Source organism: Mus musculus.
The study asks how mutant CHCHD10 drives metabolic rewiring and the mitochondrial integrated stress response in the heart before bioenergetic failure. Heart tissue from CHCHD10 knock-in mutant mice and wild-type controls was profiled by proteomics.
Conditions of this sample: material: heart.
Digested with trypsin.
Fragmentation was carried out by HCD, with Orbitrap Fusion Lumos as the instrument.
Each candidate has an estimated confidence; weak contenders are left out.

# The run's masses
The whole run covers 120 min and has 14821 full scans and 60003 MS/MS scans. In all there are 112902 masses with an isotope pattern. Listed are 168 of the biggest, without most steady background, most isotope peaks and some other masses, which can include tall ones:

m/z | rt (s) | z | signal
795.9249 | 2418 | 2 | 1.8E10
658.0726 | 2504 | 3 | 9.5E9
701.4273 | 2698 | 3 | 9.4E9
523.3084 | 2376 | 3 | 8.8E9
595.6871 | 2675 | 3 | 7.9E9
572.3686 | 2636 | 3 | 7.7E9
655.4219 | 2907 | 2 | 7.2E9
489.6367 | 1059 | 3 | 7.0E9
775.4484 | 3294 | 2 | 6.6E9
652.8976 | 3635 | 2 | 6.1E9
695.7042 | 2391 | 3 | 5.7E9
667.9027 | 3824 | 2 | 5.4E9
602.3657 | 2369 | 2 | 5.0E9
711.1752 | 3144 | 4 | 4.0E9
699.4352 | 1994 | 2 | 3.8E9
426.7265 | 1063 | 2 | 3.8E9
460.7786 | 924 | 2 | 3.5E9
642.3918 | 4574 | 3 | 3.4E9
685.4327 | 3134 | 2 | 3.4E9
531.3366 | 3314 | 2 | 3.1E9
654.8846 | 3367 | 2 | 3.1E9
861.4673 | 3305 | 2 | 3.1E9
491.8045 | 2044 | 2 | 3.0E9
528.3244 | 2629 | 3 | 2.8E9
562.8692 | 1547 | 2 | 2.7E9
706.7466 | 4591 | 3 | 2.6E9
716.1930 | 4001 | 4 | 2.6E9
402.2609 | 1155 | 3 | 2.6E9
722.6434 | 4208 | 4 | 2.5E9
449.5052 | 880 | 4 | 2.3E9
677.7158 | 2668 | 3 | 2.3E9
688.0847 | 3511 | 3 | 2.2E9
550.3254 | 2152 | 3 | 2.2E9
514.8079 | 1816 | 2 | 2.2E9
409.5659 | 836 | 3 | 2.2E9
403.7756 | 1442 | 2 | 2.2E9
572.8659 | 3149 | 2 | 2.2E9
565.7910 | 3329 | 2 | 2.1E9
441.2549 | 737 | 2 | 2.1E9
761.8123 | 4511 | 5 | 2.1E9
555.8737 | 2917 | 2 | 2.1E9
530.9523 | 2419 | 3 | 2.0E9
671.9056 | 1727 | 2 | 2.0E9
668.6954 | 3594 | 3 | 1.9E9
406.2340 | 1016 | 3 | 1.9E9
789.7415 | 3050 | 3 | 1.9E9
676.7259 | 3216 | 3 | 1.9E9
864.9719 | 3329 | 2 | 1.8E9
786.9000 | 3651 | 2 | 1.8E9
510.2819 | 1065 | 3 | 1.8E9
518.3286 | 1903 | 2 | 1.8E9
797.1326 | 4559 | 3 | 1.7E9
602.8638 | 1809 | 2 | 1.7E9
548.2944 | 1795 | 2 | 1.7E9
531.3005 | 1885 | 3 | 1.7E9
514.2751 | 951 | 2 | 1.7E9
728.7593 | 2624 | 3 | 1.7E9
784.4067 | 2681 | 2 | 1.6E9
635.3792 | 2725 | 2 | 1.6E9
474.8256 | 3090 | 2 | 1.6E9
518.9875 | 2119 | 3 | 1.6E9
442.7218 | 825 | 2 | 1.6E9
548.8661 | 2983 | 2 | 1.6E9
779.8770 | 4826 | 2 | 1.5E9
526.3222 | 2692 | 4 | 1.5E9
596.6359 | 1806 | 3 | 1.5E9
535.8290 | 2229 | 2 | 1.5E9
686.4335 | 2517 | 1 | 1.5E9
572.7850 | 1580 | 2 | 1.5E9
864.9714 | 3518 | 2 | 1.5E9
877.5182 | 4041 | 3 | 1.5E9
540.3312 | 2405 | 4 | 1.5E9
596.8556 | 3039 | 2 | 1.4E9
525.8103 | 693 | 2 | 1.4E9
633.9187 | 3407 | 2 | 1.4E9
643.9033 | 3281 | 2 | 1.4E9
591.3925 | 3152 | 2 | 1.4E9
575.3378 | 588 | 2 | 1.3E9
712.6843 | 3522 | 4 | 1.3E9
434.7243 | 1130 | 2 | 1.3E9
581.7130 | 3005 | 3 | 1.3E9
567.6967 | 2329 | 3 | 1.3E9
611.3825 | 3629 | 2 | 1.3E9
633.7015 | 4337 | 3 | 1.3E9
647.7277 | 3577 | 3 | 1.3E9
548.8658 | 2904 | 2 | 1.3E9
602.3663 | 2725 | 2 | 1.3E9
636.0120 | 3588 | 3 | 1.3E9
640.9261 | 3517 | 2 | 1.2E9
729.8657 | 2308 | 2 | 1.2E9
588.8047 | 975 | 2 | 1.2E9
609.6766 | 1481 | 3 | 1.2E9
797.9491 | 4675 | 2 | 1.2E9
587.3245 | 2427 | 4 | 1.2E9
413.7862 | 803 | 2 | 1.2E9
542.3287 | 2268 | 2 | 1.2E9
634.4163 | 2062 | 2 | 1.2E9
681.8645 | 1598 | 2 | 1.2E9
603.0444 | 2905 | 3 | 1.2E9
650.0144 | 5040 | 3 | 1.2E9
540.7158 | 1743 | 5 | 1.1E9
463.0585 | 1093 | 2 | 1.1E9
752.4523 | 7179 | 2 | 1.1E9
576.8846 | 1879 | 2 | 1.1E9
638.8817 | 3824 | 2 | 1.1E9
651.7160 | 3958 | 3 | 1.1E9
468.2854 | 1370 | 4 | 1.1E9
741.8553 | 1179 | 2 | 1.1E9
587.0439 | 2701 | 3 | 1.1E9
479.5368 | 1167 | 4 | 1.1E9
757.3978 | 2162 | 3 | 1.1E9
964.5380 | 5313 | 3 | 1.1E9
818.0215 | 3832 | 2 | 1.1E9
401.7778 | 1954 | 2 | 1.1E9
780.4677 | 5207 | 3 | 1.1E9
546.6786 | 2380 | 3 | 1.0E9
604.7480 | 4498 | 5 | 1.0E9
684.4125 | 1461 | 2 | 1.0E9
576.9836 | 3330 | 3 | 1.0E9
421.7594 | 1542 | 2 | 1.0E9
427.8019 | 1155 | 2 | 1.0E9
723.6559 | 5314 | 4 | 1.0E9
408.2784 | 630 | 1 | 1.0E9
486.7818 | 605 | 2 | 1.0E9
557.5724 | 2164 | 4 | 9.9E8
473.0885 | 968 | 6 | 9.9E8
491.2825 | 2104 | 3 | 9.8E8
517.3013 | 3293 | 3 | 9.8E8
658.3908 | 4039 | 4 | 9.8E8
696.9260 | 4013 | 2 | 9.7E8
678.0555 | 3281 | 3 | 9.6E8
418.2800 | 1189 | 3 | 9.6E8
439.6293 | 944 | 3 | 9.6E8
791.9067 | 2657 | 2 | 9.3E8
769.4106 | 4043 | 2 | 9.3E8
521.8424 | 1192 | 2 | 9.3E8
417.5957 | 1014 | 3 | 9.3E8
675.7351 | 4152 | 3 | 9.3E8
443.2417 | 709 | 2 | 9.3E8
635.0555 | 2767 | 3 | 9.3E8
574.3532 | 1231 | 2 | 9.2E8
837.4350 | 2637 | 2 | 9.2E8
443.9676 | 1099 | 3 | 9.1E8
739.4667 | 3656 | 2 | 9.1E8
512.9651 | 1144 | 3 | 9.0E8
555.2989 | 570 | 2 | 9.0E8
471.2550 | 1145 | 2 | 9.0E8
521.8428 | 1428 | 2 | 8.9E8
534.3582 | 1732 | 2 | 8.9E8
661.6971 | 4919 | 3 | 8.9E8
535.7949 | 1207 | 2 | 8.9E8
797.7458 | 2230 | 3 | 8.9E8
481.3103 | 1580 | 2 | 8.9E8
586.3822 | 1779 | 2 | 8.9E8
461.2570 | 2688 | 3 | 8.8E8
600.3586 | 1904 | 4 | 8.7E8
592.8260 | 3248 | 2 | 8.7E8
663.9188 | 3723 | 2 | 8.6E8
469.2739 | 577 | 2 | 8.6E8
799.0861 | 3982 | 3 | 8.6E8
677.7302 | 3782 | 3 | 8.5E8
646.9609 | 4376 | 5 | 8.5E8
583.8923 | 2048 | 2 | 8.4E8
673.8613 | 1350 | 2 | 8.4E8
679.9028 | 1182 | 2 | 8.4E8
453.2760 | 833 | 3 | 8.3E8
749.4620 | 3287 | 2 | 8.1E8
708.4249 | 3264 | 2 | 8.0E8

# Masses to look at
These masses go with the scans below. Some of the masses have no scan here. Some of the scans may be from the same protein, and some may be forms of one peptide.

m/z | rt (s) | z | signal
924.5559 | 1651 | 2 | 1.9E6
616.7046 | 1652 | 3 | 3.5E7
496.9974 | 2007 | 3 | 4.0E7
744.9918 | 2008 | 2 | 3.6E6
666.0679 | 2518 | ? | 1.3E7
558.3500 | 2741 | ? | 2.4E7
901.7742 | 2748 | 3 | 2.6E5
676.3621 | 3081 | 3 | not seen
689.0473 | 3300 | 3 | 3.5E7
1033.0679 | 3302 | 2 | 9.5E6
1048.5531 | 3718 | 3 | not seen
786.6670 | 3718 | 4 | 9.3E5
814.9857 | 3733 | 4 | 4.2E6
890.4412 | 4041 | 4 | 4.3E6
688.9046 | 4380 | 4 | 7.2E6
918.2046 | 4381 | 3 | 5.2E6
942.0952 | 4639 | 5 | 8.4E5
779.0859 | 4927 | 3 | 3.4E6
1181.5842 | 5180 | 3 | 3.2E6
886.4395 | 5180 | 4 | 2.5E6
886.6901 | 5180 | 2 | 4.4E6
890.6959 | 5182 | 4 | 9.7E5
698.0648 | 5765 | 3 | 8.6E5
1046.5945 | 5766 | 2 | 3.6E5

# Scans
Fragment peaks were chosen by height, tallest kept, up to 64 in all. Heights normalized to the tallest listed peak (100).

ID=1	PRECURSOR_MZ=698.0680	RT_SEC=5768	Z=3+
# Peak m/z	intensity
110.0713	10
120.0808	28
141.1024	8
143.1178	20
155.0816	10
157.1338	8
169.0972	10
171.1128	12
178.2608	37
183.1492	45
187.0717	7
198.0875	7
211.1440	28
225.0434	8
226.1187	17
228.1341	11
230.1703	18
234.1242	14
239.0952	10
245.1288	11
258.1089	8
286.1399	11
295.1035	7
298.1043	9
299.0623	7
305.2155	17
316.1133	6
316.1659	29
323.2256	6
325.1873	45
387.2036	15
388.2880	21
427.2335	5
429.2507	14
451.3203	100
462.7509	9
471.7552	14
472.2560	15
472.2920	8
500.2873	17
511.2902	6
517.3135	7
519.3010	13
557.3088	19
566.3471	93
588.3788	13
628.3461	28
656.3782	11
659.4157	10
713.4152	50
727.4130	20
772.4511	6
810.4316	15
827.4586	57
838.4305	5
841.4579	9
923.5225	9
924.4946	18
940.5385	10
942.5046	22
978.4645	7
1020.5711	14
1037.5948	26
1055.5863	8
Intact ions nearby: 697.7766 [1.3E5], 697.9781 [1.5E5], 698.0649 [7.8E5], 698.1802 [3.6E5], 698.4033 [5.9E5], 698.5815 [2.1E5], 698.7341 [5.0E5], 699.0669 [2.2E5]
Assignment: APFALQVNTLPLNFDK[TMTpro] (0.99)
Source protein: Pregnancy zone protein (Pzp, Q61838)
What each peak is:
  451.3203 y1
  566.3471 y2
  713.4152 y3
  827.4586 y4
  940.5385 y5
  1037.5948 y6
  519.3010 y6++
  169.0972 b2
  316.1659 b3
  387.2036 b4
  500.2873 b5
  628.3461 b6
  727.4130 b7
  841.4579 b8
  942.5046 b9
  1055.5863 b10
  810.4316 y4-NH3
  923.5225 y5-NH3
  1020.5711 y6-NH3
  924.4946 b9-H2O
  141.1024 a2
  472.2920 a5
  183.1492 internal LP-CO
  211.1440 internal LP
  228.1341 internal QV
  245.1288 internal PF
  325.1873 internal PLN
  429.2507 internal PFAL
  472.2560 internal PLNF
  557.3088 internal PFALQ
  656.3782 internal PFALQV
  120.0808 imm(F)
  305.2155 cleaved tag

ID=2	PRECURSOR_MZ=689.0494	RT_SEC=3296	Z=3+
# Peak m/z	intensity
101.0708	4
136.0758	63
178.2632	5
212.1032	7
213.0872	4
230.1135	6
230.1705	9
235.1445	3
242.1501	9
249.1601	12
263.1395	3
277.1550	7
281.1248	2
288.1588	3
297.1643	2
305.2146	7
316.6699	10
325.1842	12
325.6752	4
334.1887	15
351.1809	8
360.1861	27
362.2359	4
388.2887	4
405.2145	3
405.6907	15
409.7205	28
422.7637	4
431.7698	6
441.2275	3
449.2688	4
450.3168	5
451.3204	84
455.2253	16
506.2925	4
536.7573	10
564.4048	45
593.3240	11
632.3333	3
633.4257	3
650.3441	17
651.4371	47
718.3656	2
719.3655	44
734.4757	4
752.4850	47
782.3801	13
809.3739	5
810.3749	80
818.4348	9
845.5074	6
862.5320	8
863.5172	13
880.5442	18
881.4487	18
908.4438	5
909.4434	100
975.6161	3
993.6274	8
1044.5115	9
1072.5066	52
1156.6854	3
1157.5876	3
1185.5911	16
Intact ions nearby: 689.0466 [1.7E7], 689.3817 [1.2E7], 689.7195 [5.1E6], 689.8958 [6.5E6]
Assignment: [TMTpro]-GSGSGC[Carbamidomethyl]VYLQTSLK[TMTpro] (0.99)
Source protein: Pregnancy zone protein (Pzp, Q61838)
What each peak is:
  451.3204 y1
  564.4048 y2
  651.4371 y3
  752.4850 y4
  880.5442 y5
  993.6274 y6
  1156.6854 y7
  362.2359 b1
  449.2688 b2
  506.2925 b3
  593.3240 b4
  650.3441 b5
  810.3749 b6
  909.4434 b7
  1072.5066 b8
  1185.5911 b9
  633.4257 y3-H2O
  734.4757 y4-H2O
  862.5320 y5-H2O
  863.5172 y5-NH3
  431.7698 y5-H2O++
  975.6161 y6-H2O
  632.3333 b5-H2O
  782.3801 a6
  881.4487 a7
  1044.5115 a8
  212.1032 internal QT-H2O
  230.1135 internal QT
  235.1445 internal VY-CO
  242.1501 internal LQ
  249.1601 internal YL-CO
  263.1395 internal VY
  277.1550 internal YL
  405.2145 internal YLQ
  101.0708 imm(Q)
  136.0758 imm(Y)
  305.2146 cleaved tag

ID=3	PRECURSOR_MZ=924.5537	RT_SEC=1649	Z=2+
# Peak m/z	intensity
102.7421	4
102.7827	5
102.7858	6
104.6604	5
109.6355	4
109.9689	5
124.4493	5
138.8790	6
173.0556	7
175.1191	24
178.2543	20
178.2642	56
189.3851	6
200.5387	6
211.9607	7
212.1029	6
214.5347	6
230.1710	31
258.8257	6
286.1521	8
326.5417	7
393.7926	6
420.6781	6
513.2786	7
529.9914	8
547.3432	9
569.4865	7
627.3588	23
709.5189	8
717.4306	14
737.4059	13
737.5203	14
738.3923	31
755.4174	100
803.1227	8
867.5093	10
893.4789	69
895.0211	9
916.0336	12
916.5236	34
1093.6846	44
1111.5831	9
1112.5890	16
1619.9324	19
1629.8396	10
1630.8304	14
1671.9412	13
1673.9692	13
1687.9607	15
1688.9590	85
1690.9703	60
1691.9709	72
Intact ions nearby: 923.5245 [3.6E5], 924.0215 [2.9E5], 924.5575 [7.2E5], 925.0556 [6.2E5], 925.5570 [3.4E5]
Assignment: [TMTpro]-K[TMTpro]LQDQPNIQR (0.90)
Source protein: Pregnancy zone protein (Pzp, Q61838)
What each peak is:
  175.1191 y1
  627.3588 y5
  755.4174 y6
  1111.5831 y9
  737.5203 b1
  1093.6846 b4
  1673.9692 b9
  286.1521 y2-NH3
  513.2786 y4-NH3
  738.3923 y6-NH3
  709.5189 a1
  916.0336 p-NH3++

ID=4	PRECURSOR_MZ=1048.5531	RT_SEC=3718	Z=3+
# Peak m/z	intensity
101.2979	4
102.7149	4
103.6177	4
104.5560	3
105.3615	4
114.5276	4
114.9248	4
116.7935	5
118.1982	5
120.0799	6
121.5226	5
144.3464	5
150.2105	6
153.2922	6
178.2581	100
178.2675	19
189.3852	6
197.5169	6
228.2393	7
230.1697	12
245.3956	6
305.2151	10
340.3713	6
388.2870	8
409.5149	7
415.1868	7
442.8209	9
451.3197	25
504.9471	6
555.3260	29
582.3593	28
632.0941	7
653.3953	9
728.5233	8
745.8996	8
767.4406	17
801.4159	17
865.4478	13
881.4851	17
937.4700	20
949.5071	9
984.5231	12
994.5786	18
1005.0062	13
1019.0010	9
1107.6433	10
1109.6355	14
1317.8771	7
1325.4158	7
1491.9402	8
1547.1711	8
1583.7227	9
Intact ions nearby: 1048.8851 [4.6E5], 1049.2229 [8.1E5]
Assignment: [TMTpro]-QK[TMTpro]EN[Deamidated]GC[Carbamidomethyl]FQQSGYLLNNAMK[TMTpro] (0.95)
Source protein: Pregnancy zone protein (Pzp, Q61838)
What each peak is:
  451.3197 y1
  582.3593 y2
  653.3953 y3
  767.4406 y4
  881.4851 y5
  1107.6433 y7
  1109.6355 b4
  555.3260 b4++
  801.4159 b8++
  865.4478 b9++
  937.4700 b11++
  1019.0010 b12++
  120.0799 imm(F)
  305.2151 cleaved tag

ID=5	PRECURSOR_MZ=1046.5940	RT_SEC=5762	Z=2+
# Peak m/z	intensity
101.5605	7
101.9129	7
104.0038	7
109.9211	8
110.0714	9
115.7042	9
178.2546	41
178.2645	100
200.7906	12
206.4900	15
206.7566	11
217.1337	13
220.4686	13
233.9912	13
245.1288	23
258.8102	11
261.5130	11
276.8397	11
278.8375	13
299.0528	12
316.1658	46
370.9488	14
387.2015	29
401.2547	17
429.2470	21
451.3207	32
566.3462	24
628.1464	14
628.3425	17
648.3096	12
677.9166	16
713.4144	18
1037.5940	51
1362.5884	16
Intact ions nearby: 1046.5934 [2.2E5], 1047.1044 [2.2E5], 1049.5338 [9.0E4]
Same neutral mass as scan 1, at another charge and at about the same time. Recurring here: scan 1's b3, b4, b6, y1, y2, y3 and y6.
Assignment: APFALQVNTLPLNFDK[TMTpro] (0.90)
Source protein: Pregnancy zone protein (Pzp, Q61838)
What each peak is:
  451.3207 y1
  566.3462 y2
  713.4144 y3
  1037.5940 y6
  316.1658 b3
  387.2015 b4
  628.3425 b6
  429.2470 internal PFAL

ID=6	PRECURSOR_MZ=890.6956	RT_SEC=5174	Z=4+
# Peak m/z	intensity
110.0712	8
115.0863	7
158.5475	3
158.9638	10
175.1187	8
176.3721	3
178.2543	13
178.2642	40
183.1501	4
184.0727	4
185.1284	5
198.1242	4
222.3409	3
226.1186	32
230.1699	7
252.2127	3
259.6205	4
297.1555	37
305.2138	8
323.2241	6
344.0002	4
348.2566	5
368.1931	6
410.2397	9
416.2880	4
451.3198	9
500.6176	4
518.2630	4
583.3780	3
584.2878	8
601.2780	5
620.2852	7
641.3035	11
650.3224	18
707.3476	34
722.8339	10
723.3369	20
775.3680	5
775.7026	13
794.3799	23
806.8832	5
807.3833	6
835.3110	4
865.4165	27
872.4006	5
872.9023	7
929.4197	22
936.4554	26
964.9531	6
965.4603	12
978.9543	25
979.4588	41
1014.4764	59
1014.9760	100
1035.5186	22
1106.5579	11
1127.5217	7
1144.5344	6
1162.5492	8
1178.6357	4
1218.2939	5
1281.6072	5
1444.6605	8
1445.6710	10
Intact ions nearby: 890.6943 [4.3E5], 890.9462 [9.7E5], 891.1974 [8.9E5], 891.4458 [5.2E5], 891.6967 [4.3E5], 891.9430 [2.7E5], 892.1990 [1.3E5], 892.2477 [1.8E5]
Assignment: [TMTpro]-FC[Carbamidomethyl]QEFQHYPAMGGVAP[Oxidation]QALAVAASGPGSSFR picked at isotope +1 (0.90)
Source protein: Pregnancy zone protein (Pzp, Q61838)
What each peak is:
  175.1187 y1
  650.3224 y6
  707.3476 y7
  794.3799 y8
  865.4165 y9
  936.4554 y10
  1035.5186 y11
  518.2630 y11++
  1106.5579 y12
  1144.5344 b6
  1281.6072 b7
  641.3035 b7++
  1444.6605 b8
  722.8339 b8++
  806.8832 b10++
  872.4006 b11++
  929.4197 b13++
  978.9543 b14++
  1014.4764 b15++
  723.3369 b3-NH3
  1127.5217 b6-NH3
  185.1284 internal AL
  110.0712 imm(H)
  305.2138 cleaved tag
  807.3833 b10++ isotope
  872.9023 b11++ isotope
  979.4588 b14++ isotope
  1014.9760 b15++ isotope
  1445.6710 b8 isotope

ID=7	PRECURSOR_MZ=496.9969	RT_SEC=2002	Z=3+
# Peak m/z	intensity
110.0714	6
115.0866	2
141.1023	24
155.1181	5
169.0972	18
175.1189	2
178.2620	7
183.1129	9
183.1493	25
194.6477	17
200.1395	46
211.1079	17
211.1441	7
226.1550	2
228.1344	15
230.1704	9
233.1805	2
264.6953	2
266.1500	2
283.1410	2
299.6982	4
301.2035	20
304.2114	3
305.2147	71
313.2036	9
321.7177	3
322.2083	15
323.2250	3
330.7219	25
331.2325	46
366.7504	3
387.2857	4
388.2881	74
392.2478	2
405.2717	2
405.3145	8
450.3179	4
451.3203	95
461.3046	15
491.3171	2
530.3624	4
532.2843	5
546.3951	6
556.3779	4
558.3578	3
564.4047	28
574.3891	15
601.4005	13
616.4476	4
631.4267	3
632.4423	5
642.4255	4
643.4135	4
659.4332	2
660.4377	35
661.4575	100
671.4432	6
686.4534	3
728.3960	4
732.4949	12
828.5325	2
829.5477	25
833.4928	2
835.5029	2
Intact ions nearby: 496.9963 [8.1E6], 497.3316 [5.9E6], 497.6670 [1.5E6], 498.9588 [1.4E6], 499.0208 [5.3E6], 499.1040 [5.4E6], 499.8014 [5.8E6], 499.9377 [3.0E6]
Assignment: NLK[TMTpro]PAPIK[TMTpro] (0.99)
Source protein: Pregnancy zone protein (Pzp, Q61838)
What each peak is:
  451.3203 y1
  564.4047 y2
  661.4575 y3
  331.2325 y3++
  732.4949 y4
  366.7504 y4++
  829.5477 y5
  631.4267 y6++
  228.1344 b2
  660.4377 b3
  330.7219 b3++
  828.5325 b5
  546.3951 y2-H2O
  211.1079 b2-NH3
  642.4255 b3-H2O
  643.4135 b3-NH3
  321.7177 b3-H2O++
  322.2083 b3-NH3++
  200.1395 a2
  632.4423 a3
  491.3171 p-NH3+++
  141.1023 internal PA-CO
  169.0972 internal PA
  183.1493 internal PI-CO
  211.1441 internal PI
  266.1500 internal PAP
  530.3624 internal K[TMTpro]P
  601.4005 internal K[TMTpro]PA
  305.2147 cleaved tag

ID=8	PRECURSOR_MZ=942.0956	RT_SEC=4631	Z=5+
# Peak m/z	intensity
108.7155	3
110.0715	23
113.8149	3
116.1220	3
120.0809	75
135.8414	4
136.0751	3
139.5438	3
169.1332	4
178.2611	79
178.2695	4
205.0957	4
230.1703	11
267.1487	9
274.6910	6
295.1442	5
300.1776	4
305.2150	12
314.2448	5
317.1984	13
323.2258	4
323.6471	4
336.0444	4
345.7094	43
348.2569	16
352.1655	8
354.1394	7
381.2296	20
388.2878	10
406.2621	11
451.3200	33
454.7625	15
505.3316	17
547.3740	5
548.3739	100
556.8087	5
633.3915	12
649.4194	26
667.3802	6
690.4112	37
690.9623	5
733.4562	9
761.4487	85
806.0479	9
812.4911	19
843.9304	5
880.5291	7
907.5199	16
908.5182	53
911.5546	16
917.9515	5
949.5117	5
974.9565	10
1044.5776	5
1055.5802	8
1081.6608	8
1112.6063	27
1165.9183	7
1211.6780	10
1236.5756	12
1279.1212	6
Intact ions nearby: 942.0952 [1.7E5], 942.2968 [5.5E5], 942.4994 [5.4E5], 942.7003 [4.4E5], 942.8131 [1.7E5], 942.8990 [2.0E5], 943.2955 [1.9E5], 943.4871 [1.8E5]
Assignment: [TMTpro]-TVQGAFFGVPVYK[TMTpro]DHENC[Carbamidomethyl]ISGEDITHN[Deamidated]GIVYTPK[TMTpro] (0.85)
Source protein: Pregnancy zone protein (Pzp, Q61838)
What each peak is:
  451.3200 y1
  548.3739 y2
  274.6910 y2++
  649.4194 y3
  812.4911 y4
  911.5546 y5
  1081.6608 y7
  667.3802 y9++
  1165.9183 y25+++
  406.2621 b1
  505.3316 b2
  633.3915 b3
  690.4112 b4
  761.4487 b5
  908.5182 b6
  1055.5802 b7
  1112.6063 b8
  1211.6780 b9
  733.4562 a5
  880.5291 a6
  205.0957 internal FG
  267.1487 internal FF-CO
  295.1442 internal FF
  352.1655 internal FFG
  354.1394 internal THN[Deamidated]
  907.5199 internal PVYK[TMTpro]D
  1044.5776 internal PVYK[TMTpro]DH
  110.0715 imm(H)
  120.0809 imm(F)
  136.0751 imm(Y)
  305.2150 cleaved tag

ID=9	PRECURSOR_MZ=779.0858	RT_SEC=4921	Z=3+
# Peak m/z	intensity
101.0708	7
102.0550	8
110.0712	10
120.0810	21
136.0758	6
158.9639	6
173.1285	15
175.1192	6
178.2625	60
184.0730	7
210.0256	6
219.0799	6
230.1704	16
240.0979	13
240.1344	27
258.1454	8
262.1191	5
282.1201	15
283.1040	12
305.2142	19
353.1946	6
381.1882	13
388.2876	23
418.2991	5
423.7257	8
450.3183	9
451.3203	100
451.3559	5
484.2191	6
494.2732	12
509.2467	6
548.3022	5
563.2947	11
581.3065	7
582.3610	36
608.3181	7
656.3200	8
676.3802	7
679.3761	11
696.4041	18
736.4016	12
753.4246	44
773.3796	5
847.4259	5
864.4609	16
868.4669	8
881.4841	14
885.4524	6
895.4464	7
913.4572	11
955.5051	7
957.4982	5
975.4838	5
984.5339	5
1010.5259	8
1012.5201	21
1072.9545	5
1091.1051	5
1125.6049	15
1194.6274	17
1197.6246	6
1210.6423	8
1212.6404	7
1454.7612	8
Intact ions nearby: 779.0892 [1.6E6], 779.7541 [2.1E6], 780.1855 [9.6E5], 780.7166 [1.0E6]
Assignment: GSIFNLGSHVLSLEQGNMK[TMTpro] (0.99)
Source protein: Pregnancy zone protein (Pzp, Q61838)
What each peak is:
  451.3203 y1
  582.3610 y2
  696.4041 y3
  753.4246 y4
  881.4841 y5
  1010.5259 y6
  1210.6423 y8
  258.1454 b3
  913.4572 b9
  1012.5201 b10
  1125.6049 b11
  1212.6404 b12
  1454.7612 b14
  679.3761 y3-NH3
  736.4016 y4-NH3
  864.4609 y5-NH3
  240.1344 b3-H2O
  895.4464 b9-H2O
  1194.6274 b12-H2O
  885.4524 a9
  262.1191 internal FN
  282.1201 internal GSH
  381.1882 internal GSHV
  101.0708 imm(Q)
  102.0550 imm(E)
  110.0712 imm(H)
  120.0810 imm(F)
  305.2142 cleaved tag

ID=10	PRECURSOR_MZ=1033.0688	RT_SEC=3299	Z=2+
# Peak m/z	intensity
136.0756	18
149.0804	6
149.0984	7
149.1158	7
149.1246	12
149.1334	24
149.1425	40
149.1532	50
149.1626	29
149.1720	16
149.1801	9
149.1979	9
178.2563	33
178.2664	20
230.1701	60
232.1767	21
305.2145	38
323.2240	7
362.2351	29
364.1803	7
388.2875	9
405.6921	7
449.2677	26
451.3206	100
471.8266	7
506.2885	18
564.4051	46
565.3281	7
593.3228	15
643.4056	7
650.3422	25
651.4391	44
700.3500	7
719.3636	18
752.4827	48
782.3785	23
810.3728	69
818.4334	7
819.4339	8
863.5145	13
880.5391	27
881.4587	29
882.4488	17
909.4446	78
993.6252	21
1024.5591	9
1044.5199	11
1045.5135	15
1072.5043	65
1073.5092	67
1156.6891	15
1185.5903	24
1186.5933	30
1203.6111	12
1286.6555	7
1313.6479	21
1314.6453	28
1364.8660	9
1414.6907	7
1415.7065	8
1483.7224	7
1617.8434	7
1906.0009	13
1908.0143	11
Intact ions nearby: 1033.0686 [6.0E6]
Same neutral mass as scan 2, in a different charge state and at about the same time. Shared peaks include scan 2's b9, y1, y2, y3, y4, y5, y6 and y7.
Assignment: [TMTpro]-GSGSGC[Carbamidomethyl]VYLQTSLK[TMTpro] (0.99)
Source protein: Pregnancy zone protein (Pzp, Q61838)
What each peak is:
  451.3206 y1
  564.4051 y2
  651.4391 y3
  752.4827 y4
  880.5391 y5
  993.6252 y6
  1156.6891 y7
  362.2351 b1
  449.2677 b2
  506.2885 b3
  593.3228 b4
  650.3422 b5
  810.3728 b6
  909.4446 b7
  1072.5043 b8
  1185.5903 b9
  1313.6479 b10
  1414.6907 b11
  863.5145 y5-NH3
  1483.7224 b12-H2O
  565.3281 a4
  782.3785 a6
  1024.5591 p-NH3++
  136.0756 imm(Y)
  305.2145 cleaved tag
  1073.5092 b8 isotope
  1186.5933 b9 isotope
  1314.6453 b10 isotope

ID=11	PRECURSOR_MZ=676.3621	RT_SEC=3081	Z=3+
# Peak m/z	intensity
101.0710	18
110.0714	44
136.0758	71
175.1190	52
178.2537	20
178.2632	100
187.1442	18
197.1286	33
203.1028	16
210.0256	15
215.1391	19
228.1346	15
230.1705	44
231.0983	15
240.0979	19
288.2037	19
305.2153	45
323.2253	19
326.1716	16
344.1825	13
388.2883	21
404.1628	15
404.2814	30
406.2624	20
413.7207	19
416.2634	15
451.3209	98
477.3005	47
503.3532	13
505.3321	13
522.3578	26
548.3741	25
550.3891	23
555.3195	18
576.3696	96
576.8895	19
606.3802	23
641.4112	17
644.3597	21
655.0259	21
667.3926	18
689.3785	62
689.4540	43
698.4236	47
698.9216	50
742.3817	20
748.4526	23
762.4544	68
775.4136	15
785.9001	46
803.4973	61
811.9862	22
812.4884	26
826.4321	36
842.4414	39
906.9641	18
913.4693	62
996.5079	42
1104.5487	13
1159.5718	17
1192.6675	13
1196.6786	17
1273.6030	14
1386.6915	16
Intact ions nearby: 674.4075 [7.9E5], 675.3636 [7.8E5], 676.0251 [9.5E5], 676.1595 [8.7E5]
Assignment: [TMTpro]-ATVLNYM[Oxidation]SHC[Carbamidomethyl]IQIR picked at isotope +1 (0.90)
Source protein: Pregnancy zone protein (Pzp, Q61838)
What each peak is:
  175.1190 y1
  288.2037 y2
  416.2634 y3
  689.3785 y5
  826.4321 y6
  413.7207 y6++
  913.4693 y7
  477.3005 b2
  576.3696 b3
  689.4540 b4
  803.4973 b5
  996.5079 y8-CH4SO
  1159.5718 y9-CH4SO
  1386.6915 y11-CH4SO
  548.3741 a3
  101.0710 imm(Q)
  110.0714 imm(H)
  136.0758 imm(Y)
  305.2153 cleaved tag

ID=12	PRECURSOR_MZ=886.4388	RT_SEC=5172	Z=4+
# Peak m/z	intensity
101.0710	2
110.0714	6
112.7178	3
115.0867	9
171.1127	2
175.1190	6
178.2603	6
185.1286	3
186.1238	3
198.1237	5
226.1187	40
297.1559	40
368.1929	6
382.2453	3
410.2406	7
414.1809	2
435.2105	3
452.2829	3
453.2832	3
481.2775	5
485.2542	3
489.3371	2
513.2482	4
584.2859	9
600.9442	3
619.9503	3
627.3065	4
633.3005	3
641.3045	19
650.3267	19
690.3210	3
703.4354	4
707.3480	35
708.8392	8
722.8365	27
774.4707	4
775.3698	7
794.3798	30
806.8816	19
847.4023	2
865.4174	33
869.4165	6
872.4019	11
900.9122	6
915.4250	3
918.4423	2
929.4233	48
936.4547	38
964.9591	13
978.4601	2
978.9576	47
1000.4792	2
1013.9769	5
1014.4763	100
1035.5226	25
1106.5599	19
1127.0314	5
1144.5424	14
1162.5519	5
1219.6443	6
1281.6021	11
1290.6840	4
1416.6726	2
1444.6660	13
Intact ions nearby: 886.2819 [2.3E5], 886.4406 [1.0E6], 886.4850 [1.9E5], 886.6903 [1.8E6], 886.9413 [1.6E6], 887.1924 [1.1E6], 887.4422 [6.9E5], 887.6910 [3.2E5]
Assignment: [TMTpro]-FC[Carbamidomethyl]QEFQHYPAMGGVAPQALAVAASGPGSSFR (0.99)
Source protein: Pregnancy zone protein (Pzp, Q61838)
What each peak is:
  175.1190 y1
  650.3267 y6
  707.3480 y7
  794.3798 y8
  865.4174 y9
  936.4547 y10
  1035.5226 y11
  1106.5599 y12
  1219.6443 y13
  1290.6840 y14
  452.2829 b1
  869.4165 b4
  1144.5424 b6
  1281.6021 b7
  641.3045 b7++
  1444.6660 b8
  722.8365 b8++
  806.8816 b10++
  872.4019 b11++
  900.9122 b12++
  929.4233 b13++
  978.9576 b14++
  1014.4763 b15++
  1127.0314 b17++
  1162.5519 b18++
  633.3005 y6-NH3
  690.3210 y7-NH3
  847.4023 y9-H2O
  918.4423 y10-H2O
  1416.6726 a8
  171.1127 internal VA
  185.1286 internal AL
  198.1237 internal PQ-CO
  226.1187 internal PQ
  297.1559 internal APQ
  368.1929 internal APQA
  410.2406 internal PQAL
  414.1809 internal PAMGG
  481.2775 internal PQALA
  513.2482 internal PAMGGV
  101.0710 imm(Q)
  110.0714 imm(H)

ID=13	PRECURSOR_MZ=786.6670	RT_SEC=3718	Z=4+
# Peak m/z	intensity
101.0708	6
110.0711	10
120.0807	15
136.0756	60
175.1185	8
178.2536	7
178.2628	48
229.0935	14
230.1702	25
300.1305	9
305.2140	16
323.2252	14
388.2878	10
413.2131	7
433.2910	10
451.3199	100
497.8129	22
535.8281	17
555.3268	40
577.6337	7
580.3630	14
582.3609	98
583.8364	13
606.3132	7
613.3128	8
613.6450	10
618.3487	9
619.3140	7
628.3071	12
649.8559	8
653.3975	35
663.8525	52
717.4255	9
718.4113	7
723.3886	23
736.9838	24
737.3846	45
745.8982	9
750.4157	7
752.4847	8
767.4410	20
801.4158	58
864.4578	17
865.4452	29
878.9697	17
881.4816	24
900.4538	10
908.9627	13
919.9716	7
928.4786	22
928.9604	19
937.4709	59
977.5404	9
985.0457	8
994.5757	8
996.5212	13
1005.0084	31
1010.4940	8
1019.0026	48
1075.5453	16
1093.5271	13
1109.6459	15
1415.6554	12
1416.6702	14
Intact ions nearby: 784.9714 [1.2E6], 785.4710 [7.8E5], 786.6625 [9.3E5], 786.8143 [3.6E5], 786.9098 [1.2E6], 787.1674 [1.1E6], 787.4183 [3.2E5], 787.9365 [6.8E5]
Same neutral mass as scan 4, in a different charge state and at about the same time. Shared peaks include scan 4's b9++, b11++, b12++, y1, y2, y3, y4 and y5.
Assignment: [TMTpro]-QK[TMTpro]EN[Deamidated]GC[Carbamidomethyl]FQQSGYLLNNAMK[TMTpro] (0.99)
Source protein: Pregnancy zone protein (Pzp, Q61838)
What each peak is:
  451.3199 y1
  582.3609 y2
  653.3975 y3
  767.4410 y4
  881.4816 y5
  994.5757 y6
  433.2910 b2++
  497.8129 b3++
  1109.6459 b4
  555.3268 b4++
  583.8364 b5++
  663.8525 b6++
  737.3846 b7++
  801.4158 b8++
  865.4452 b9++
  908.9627 b10++
  937.4709 b11++
  1019.0026 b12++
  1075.5453 b13++
  750.4157 y4-NH3
  864.4578 y5-NH3
  977.5404 y6-NH3
  900.4538 b10-NH3++
  928.9604 b11-NH3++
  1010.4940 b12-NH3++
  229.0935 internal NN
  300.1305 internal NNA
  413.2131 internal LNNA
  101.0708 imm(Q)
  120.0807 imm(F)
  136.0756 imm(Y)
  305.2140 cleaved tag

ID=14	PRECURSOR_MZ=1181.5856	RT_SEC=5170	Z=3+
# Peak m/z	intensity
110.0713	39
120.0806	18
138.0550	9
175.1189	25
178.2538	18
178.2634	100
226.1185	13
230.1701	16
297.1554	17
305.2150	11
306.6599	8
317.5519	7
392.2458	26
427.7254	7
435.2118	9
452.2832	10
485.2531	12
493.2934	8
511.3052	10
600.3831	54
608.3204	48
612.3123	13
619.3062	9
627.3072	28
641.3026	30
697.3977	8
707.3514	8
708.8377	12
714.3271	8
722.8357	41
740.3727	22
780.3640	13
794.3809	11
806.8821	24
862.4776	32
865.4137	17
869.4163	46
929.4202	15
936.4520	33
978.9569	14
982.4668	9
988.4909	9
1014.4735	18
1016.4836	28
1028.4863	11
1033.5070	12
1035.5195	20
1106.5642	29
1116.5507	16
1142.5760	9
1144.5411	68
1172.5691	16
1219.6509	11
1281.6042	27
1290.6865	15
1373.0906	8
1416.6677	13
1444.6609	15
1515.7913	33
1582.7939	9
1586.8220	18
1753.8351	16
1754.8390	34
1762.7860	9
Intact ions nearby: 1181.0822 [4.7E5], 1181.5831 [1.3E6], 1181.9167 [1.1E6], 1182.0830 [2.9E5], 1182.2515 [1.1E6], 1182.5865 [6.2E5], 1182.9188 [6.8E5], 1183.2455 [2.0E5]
Same neutral mass as scan 12, at another charge and at about the same time. Recurring here: scan 12's y7, y8, y9, y10, y11, y12, y13 and y14.
Assignment: [TMTpro]-FC[Carbamidomethyl]QEFQHYPAMGGVAPQALAVAASGPGSSFR (0.99)
Source protein: Pregnancy zone protein (Pzp, Q61838)
What each peak is:
  175.1189 y1
  707.3514 y7
  794.3809 y8
  865.4137 y9
  936.4520 y10
  1035.5195 y11
  1106.5642 y12
  1219.6509 y13
  1290.6865 y14
  1515.7913 y16
  1586.8220 y17
  452.2832 b1
  612.3123 b2
  740.3727 b3
  869.4163 b4
  1016.4836 b5
  1144.5411 b6
  1281.6042 b7
  641.3026 b7++
  1444.6609 b8
  722.8357 b8++
  806.8821 b10++
  929.4202 b13++
  978.9569 b14++
  1014.4735 b15++
  714.3271 b8-NH3++
  988.4909 a5
  1116.5507 a6
  1416.6677 a8
  226.1185 internal PQ
  297.1554 internal APQ
  110.0713 imm(H)
  120.0806 imm(F)
  305.2150 cleaved tag

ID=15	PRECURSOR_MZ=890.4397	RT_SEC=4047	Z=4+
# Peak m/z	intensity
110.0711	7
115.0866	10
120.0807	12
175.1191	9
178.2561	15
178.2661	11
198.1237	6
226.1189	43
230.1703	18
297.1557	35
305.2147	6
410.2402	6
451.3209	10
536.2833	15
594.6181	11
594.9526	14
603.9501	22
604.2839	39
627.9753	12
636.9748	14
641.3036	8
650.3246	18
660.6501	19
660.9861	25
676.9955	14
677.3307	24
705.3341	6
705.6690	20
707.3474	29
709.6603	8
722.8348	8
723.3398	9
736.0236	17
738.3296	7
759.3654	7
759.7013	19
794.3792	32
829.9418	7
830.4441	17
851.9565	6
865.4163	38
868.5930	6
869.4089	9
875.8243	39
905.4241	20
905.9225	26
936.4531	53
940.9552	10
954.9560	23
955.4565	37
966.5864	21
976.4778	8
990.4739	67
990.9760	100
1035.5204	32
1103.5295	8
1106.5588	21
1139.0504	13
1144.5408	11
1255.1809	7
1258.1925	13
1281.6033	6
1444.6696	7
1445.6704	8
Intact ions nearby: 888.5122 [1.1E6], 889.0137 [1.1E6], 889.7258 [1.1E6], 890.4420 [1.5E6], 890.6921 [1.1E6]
Relative to scan 14, this peptide measures about 15.99 Da heavier. Recurring here: scan 14's b8++, y1, y7, y8, y9, y10, y11 and y12.
Assignment: [TMTpro]-FC[Carbamidomethyl]QEFQHYPAM[Oxidation]GGVAPQALAVAASGPGSSFR (0.90)
Source protein: Pregnancy zone protein (Pzp, Q61838)
What each peak is:
  175.1191 y1
  650.3246 y6
  707.3474 y7
  794.3792 y8
  865.4163 y9
  936.4531 y10
  1035.5204 y11
  1106.5588 y12
  869.4089 b4
  1144.5408 b6
  1281.6033 b7
  641.3036 b7++
  1444.6696 b8
  722.8348 b8++
  723.3398 b3-NH3
  297.1557 internal APQ
  410.2402 internal PQAL
  110.0711 imm(H)
  120.0807 imm(F)
  305.2147 cleaved tag
  1445.6704 b8 isotope

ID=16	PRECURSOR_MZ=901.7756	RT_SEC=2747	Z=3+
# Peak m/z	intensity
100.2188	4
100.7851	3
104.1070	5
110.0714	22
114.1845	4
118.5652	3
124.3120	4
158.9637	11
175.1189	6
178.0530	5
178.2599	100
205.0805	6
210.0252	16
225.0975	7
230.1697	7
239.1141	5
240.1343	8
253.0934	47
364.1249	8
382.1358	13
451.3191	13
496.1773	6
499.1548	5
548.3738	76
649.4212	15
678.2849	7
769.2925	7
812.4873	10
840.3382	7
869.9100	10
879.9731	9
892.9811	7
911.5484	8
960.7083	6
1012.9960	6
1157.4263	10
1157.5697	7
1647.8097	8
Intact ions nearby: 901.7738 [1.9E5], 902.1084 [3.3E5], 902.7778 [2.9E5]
Relative to scan 8, this peptide measures about 2003.14 Da lighter. Recurring here: that scan's y1, y2, y3, y4 and y5.
Assignment: DHENC[Carbamidomethyl]ISGEDITHNGIVYTPK[TMTpro] (0.99)
Source protein: Pregnancy zone protein (Pzp, Q61838)
What each peak is:
  451.3191 y1
  548.3738 y2
  649.4212 y3
  812.4873 y4
  911.5484 y5
  253.0934 b2
  382.1358 b3
  496.1773 b4
  769.2925 b6
  1157.4263 b10
  840.3382 b15++
  364.1249 b3-H2O
  225.0975 a2
  239.1141 internal TH
  110.0714 imm(H)

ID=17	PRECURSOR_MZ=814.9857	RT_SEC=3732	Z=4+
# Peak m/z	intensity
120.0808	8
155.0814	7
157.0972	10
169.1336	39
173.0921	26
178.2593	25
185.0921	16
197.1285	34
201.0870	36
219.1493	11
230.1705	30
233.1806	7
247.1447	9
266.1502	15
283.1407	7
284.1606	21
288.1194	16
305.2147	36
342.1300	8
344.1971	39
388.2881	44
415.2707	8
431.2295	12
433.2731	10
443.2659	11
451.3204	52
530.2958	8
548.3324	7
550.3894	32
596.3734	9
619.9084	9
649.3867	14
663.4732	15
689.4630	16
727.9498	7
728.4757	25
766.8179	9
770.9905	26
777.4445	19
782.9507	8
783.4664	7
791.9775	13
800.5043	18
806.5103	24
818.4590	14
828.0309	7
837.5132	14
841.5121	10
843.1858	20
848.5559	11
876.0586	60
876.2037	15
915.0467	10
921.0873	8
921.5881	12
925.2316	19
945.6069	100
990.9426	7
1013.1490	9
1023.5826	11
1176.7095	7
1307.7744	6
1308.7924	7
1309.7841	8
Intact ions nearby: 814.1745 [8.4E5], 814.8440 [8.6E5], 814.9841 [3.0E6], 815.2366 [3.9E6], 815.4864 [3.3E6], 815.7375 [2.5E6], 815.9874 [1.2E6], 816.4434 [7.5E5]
Assignment: AESPVFVQTDK[TMTpro]PIYK[TMTpro]PGQIVK[TMTpro] (0.99)
Source protein: Pregnancy zone protein (Pzp, Q61838)
What each peak is:
  451.3204 y1
  550.3894 y2
  663.4732 y3
  848.5559 y5
  945.6069 y6
  689.4630 y7++
  770.9905 y8++
  876.0586 y10++
  728.4757 y11+++
  766.8179 y12+++
  800.5043 y13+++
  843.1858 y14+++
  876.2037 y15+++
  925.2316 y16+++
  201.0870 b2
  288.1194 b3
  173.0921 a2
  155.0814 internal PG
  157.0972 internal SP-CO
  169.1336 internal PV-CO
  185.0921 internal SP
  197.1285 internal PV
  219.1493 internal VF-CO
  247.1447 internal VF
  266.1502 internal SPV-H2O
  283.1407 internal PGQ
  284.1606 internal SPV
  344.1971 internal PVF
  431.2295 internal SPVF
  443.2659 internal PVFV
  596.3734 internal YK[TMTpro]
  649.3867 internal TDK[TMTpro]
  777.4445 internal QTDK[TMTpro]
  806.5103 internal K[TMTpro]PIY
  120.0808 imm(F)
  305.2147 cleaved tag

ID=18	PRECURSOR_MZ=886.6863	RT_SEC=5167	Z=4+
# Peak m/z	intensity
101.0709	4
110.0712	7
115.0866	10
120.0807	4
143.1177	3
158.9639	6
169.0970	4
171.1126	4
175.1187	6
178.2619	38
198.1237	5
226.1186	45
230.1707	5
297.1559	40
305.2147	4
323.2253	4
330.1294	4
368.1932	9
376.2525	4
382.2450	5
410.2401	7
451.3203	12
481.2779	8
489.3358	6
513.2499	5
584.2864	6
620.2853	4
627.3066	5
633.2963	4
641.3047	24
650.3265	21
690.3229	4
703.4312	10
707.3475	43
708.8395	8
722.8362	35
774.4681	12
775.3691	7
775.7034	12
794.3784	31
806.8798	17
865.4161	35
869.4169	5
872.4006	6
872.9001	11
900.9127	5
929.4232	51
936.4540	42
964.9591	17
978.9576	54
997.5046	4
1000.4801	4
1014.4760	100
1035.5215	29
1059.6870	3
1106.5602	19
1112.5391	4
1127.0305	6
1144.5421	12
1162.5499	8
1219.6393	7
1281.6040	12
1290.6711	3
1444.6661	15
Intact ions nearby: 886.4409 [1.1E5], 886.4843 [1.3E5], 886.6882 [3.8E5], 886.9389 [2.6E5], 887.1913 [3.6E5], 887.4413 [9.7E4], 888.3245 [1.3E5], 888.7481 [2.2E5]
Assignment: [TMTpro]-FC[Carbamidomethyl]QEFQHYPAMGGVAPQALAVAASGPGSSFR picked at isotope +1 (0.98)
Source protein: Pregnancy zone protein (Pzp, Q61838)
What each peak is:
  175.1187 y1
  650.3265 y6
  707.3475 y7
  794.3784 y8
  865.4161 y9
  936.4540 y10
  1035.5215 y11
  1106.5602 y12
  1219.6393 y13
  1290.6711 y14
  869.4169 b4
  1144.5421 b6
  1281.6040 b7
  641.3047 b7++
  1444.6661 b8
  722.8362 b8++
  806.8798 b10++
  872.4006 b11++
  900.9127 b12++
  929.4232 b13++
  978.9576 b14++
  1014.4760 b15++
  1127.0305 b17++
  1162.5499 b18++
  633.2963 y6-NH3
  690.3229 y7-NH3
  143.1177 internal VA-CO
  169.0970 internal PA
  171.1126 internal VA
  198.1237 internal PQ-CO
  226.1186 internal PQ
  297.1559 internal APQ
  368.1932 internal APQA
  410.2401 internal PQAL
  481.2779 internal PQALA
  513.2499 internal PAMGGV
  101.0709 imm(Q)
  110.0712 imm(H)
  120.0807 imm(F)
  305.2147 cleaved tag
  872.9001 b11++ isotope

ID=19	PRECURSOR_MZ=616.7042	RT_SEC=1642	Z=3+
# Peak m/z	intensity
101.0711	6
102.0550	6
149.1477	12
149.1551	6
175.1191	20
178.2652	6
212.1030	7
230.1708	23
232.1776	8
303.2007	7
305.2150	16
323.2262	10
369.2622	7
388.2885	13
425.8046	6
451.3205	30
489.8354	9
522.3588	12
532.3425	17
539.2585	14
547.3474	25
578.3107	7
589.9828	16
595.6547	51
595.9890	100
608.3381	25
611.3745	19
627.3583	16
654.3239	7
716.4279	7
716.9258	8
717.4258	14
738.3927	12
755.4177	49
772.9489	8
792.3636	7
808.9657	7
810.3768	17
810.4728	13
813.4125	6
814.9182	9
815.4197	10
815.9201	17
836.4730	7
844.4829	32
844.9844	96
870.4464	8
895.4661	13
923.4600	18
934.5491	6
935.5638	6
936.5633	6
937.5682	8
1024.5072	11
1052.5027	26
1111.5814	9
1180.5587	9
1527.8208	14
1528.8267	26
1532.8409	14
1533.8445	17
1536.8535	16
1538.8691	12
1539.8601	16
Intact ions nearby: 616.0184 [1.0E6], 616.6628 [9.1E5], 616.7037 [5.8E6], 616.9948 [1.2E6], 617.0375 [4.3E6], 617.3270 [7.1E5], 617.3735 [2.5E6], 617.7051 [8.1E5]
The same neutral mass as scan 3, in a different charge state and at about the same time. The peaks in common include scan 3's y1, y5, y6 and y9.
Assignment: [TMTpro]-K[TMTpro]LQDQPNIQR (0.99)
Source protein: Pregnancy zone protein (Pzp, Q61838)
What each peak is:
  175.1191 y1
  627.3583 y5
  755.4177 y6
  870.4464 y7
  1111.5814 y9
  369.2622 b1++
  425.8046 b2++
  489.8354 b3++
  547.3474 b4++
  611.3745 b5++
  716.9258 b7++
  738.3927 y6-NH3
  101.0711 imm(Q)
  305.2150 cleaved tag
  717.4258 b7++ isotope

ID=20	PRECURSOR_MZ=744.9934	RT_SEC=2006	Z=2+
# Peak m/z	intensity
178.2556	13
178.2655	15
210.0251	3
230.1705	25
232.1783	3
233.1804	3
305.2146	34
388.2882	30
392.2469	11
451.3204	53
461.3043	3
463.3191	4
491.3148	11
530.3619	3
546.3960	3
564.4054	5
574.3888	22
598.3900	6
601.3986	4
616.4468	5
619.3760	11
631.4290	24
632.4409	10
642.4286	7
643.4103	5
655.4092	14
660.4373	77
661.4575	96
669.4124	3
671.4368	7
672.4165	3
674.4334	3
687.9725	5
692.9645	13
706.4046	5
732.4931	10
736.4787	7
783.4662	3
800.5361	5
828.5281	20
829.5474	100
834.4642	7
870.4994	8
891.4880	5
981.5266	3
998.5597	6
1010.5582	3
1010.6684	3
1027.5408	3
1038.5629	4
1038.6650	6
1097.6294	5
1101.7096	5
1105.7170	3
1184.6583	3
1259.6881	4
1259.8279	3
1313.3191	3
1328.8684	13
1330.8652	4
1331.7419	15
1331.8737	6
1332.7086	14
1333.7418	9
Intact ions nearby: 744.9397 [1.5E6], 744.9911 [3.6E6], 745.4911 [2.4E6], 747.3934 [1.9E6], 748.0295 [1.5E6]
Same neutral mass as scan 7, at another charge and at about the same time. The peaks in common include that scan's b3, b5, y1, y2, y3, y4, y5 and y6++.
Assignment: NLK[TMTpro]PAPIK[TMTpro] (0.99)
Source protein: Pregnancy zone protein (Pzp, Q61838)
What each peak is:
  451.3204 y1
  564.4054 y2
  661.4575 y3
  732.4931 y4
  829.5474 y5
  631.4290 y6++
  687.9725 y7++
  660.4373 b3
  828.5281 b5
  1038.6650 b7
  546.3960 y2-H2O
  642.4286 b3-H2O
  643.4103 b3-NH3
  632.4409 a3
  800.5361 a5
  1010.6684 a7
  736.4787 p-NH3++
  530.3619 internal K[TMTpro]P
  601.3986 internal K[TMTpro]PA
  305.2146 cleaved tag

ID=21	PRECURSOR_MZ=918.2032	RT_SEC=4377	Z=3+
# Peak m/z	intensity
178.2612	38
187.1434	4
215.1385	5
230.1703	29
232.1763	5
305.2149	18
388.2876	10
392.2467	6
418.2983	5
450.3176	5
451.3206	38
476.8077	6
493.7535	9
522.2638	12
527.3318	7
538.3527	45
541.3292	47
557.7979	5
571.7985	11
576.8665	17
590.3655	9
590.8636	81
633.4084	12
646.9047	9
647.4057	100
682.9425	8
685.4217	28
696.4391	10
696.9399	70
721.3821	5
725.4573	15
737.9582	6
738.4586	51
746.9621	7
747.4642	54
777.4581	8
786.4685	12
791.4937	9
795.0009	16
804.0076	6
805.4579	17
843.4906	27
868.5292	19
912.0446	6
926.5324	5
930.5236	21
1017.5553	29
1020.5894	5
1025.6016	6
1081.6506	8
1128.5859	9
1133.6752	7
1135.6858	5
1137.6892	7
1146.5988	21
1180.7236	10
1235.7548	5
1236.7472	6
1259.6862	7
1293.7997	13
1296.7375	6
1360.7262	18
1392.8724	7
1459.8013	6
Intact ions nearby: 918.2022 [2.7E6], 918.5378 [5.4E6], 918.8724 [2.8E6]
Assignment: [TMTpro]-SQK[TMTpro]EVLVTIESSGTFSK[TMTpro] (0.99)
Source protein: Pregnancy zone protein (Pzp, Q61838)
What each peak is:
  451.3206 y1
  538.3527 y2
  685.4217 y3
  786.4685 y4
  843.4906 y5
  930.5236 y6
  1017.5553 y7
  1146.5988 y8
  1259.6862 y9
  1360.7262 y10
  1459.8013 y11
  392.2467 b1
  476.8077 b3++
  1081.6506 b4
  541.3292 b4++
  1180.7236 b5
  590.8636 b5++
  1293.7997 b6
  647.4057 b6++
  1392.8724 b7
  696.9399 b7++
  747.4642 b8++
  804.0076 b9++
  868.5292 b10++
  912.0446 b11++
  1128.5859 y8-H2O
  738.4586 b8-H2O++
  795.0009 b9-H2O++
  187.1434 internal TI-CO
  215.1385 internal TI
  305.2149 cleaved tag

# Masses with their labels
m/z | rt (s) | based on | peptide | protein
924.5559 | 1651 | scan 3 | [TMTpro]-K[TMTpro]LQDQPNIQR | Pzp
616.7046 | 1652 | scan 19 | [TMTpro]-K[TMTpro]LQDQPNIQR | Pzp
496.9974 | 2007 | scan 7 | NLK[TMTpro]PAPIK[TMTpro] | Pzp
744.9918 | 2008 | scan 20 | NLK[TMTpro]PAPIK[TMTpro] | Pzp
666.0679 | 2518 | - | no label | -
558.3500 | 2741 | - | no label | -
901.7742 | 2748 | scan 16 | DHENC[Carbamidomethyl]ISGEDITHNGIVYTPK[TMTpro] | Pzp
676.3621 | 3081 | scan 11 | [TMTpro]-ATVLNYM[Oxidation]SHC[Carbamidomethyl]IQIR picked at isotope +1 | Pzp
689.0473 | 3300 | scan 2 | [TMTpro]-GSGSGC[Carbamidomethyl]VYLQTSLK[TMTpro] | Pzp
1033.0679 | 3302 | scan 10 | [TMTpro]-GSGSGC[Carbamidomethyl]VYLQTSLK[TMTpro] | Pzp
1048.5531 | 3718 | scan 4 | [TMTpro]-QK[TMTpro]EN[Deamidated]GC[Carbamidomethyl]FQQSGYLLNNAMK[TMTpro] | Pzp
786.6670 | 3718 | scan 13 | [TMTpro]-QK[TMTpro]EN[Deamidated]GC[Carbamidomethyl]FQQSGYLLNNAMK[TMTpro] | Pzp
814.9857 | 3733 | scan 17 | AESPVFVQTDK[TMTpro]PIYK[TMTpro]PGQIVK[TMTpro] | Pzp
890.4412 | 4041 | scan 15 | [TMTpro]-FC[Carbamidomethyl]QEFQHYPAM[Oxidation]GGVAPQALAVAASGPGSSFR | Pzp
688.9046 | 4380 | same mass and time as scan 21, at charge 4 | [TMTpro]-SQK[TMTpro]EVLVTIESSGTFSK[TMTpro] | Pzp
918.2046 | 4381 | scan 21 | [TMTpro]-SQK[TMTpro]EVLVTIESSGTFSK[TMTpro] | Pzp
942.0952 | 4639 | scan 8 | [TMTpro]-TVQGAFFGVPVYK[TMTpro]DHENC[Carbamidomethyl]ISGEDITHN[Deamidated]GIVYTPK[TMTpro] | Pzp
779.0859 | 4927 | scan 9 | GSIFNLGSHVLSLEQGNMK[TMTpro] | Pzp
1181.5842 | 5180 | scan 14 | [TMTpro]-FC[Carbamidomethyl]QEFQHYPAMGGVAPQALAVAASGPGSSFR | Pzp
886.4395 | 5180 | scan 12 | [TMTpro]-FC[Carbamidomethyl]QEFQHYPAMGGVAPQALAVAASGPGSSFR | Pzp
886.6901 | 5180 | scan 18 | [TMTpro]-FC[Carbamidomethyl]QEFQHYPAMGGVAPQALAVAASGPGSSFR picked at isotope +1 | Pzp
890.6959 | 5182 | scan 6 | [TMTpro]-FC[Carbamidomethyl]QEFQHYPAMGGVAP[Oxidation]QALAVAASGPGSSFR picked at isotope +1 | Pzp
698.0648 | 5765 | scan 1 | APFALQVNTLPLNFDK[TMTpro] | Pzp
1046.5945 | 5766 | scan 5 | APFALQVNTLPLNFDK[TMTpro] | Pzp

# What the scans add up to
- Scans 1, 2, 3, 4, 5, 6, 7, 8, 9, 10, 11, 12, 13, 14, 15, 16, 17, 18, 19, 20 and 21: 12 peptides of Pregnancy zone protein (Pzp, Q61838). These scans cover residues 123-143, 502-520, 625-658, 688-718, 824-837, 1087-1105, 1290-1306, 1334-1347, 1358-1373, 1417-1426 and 1460-1467 of its 1495 residues.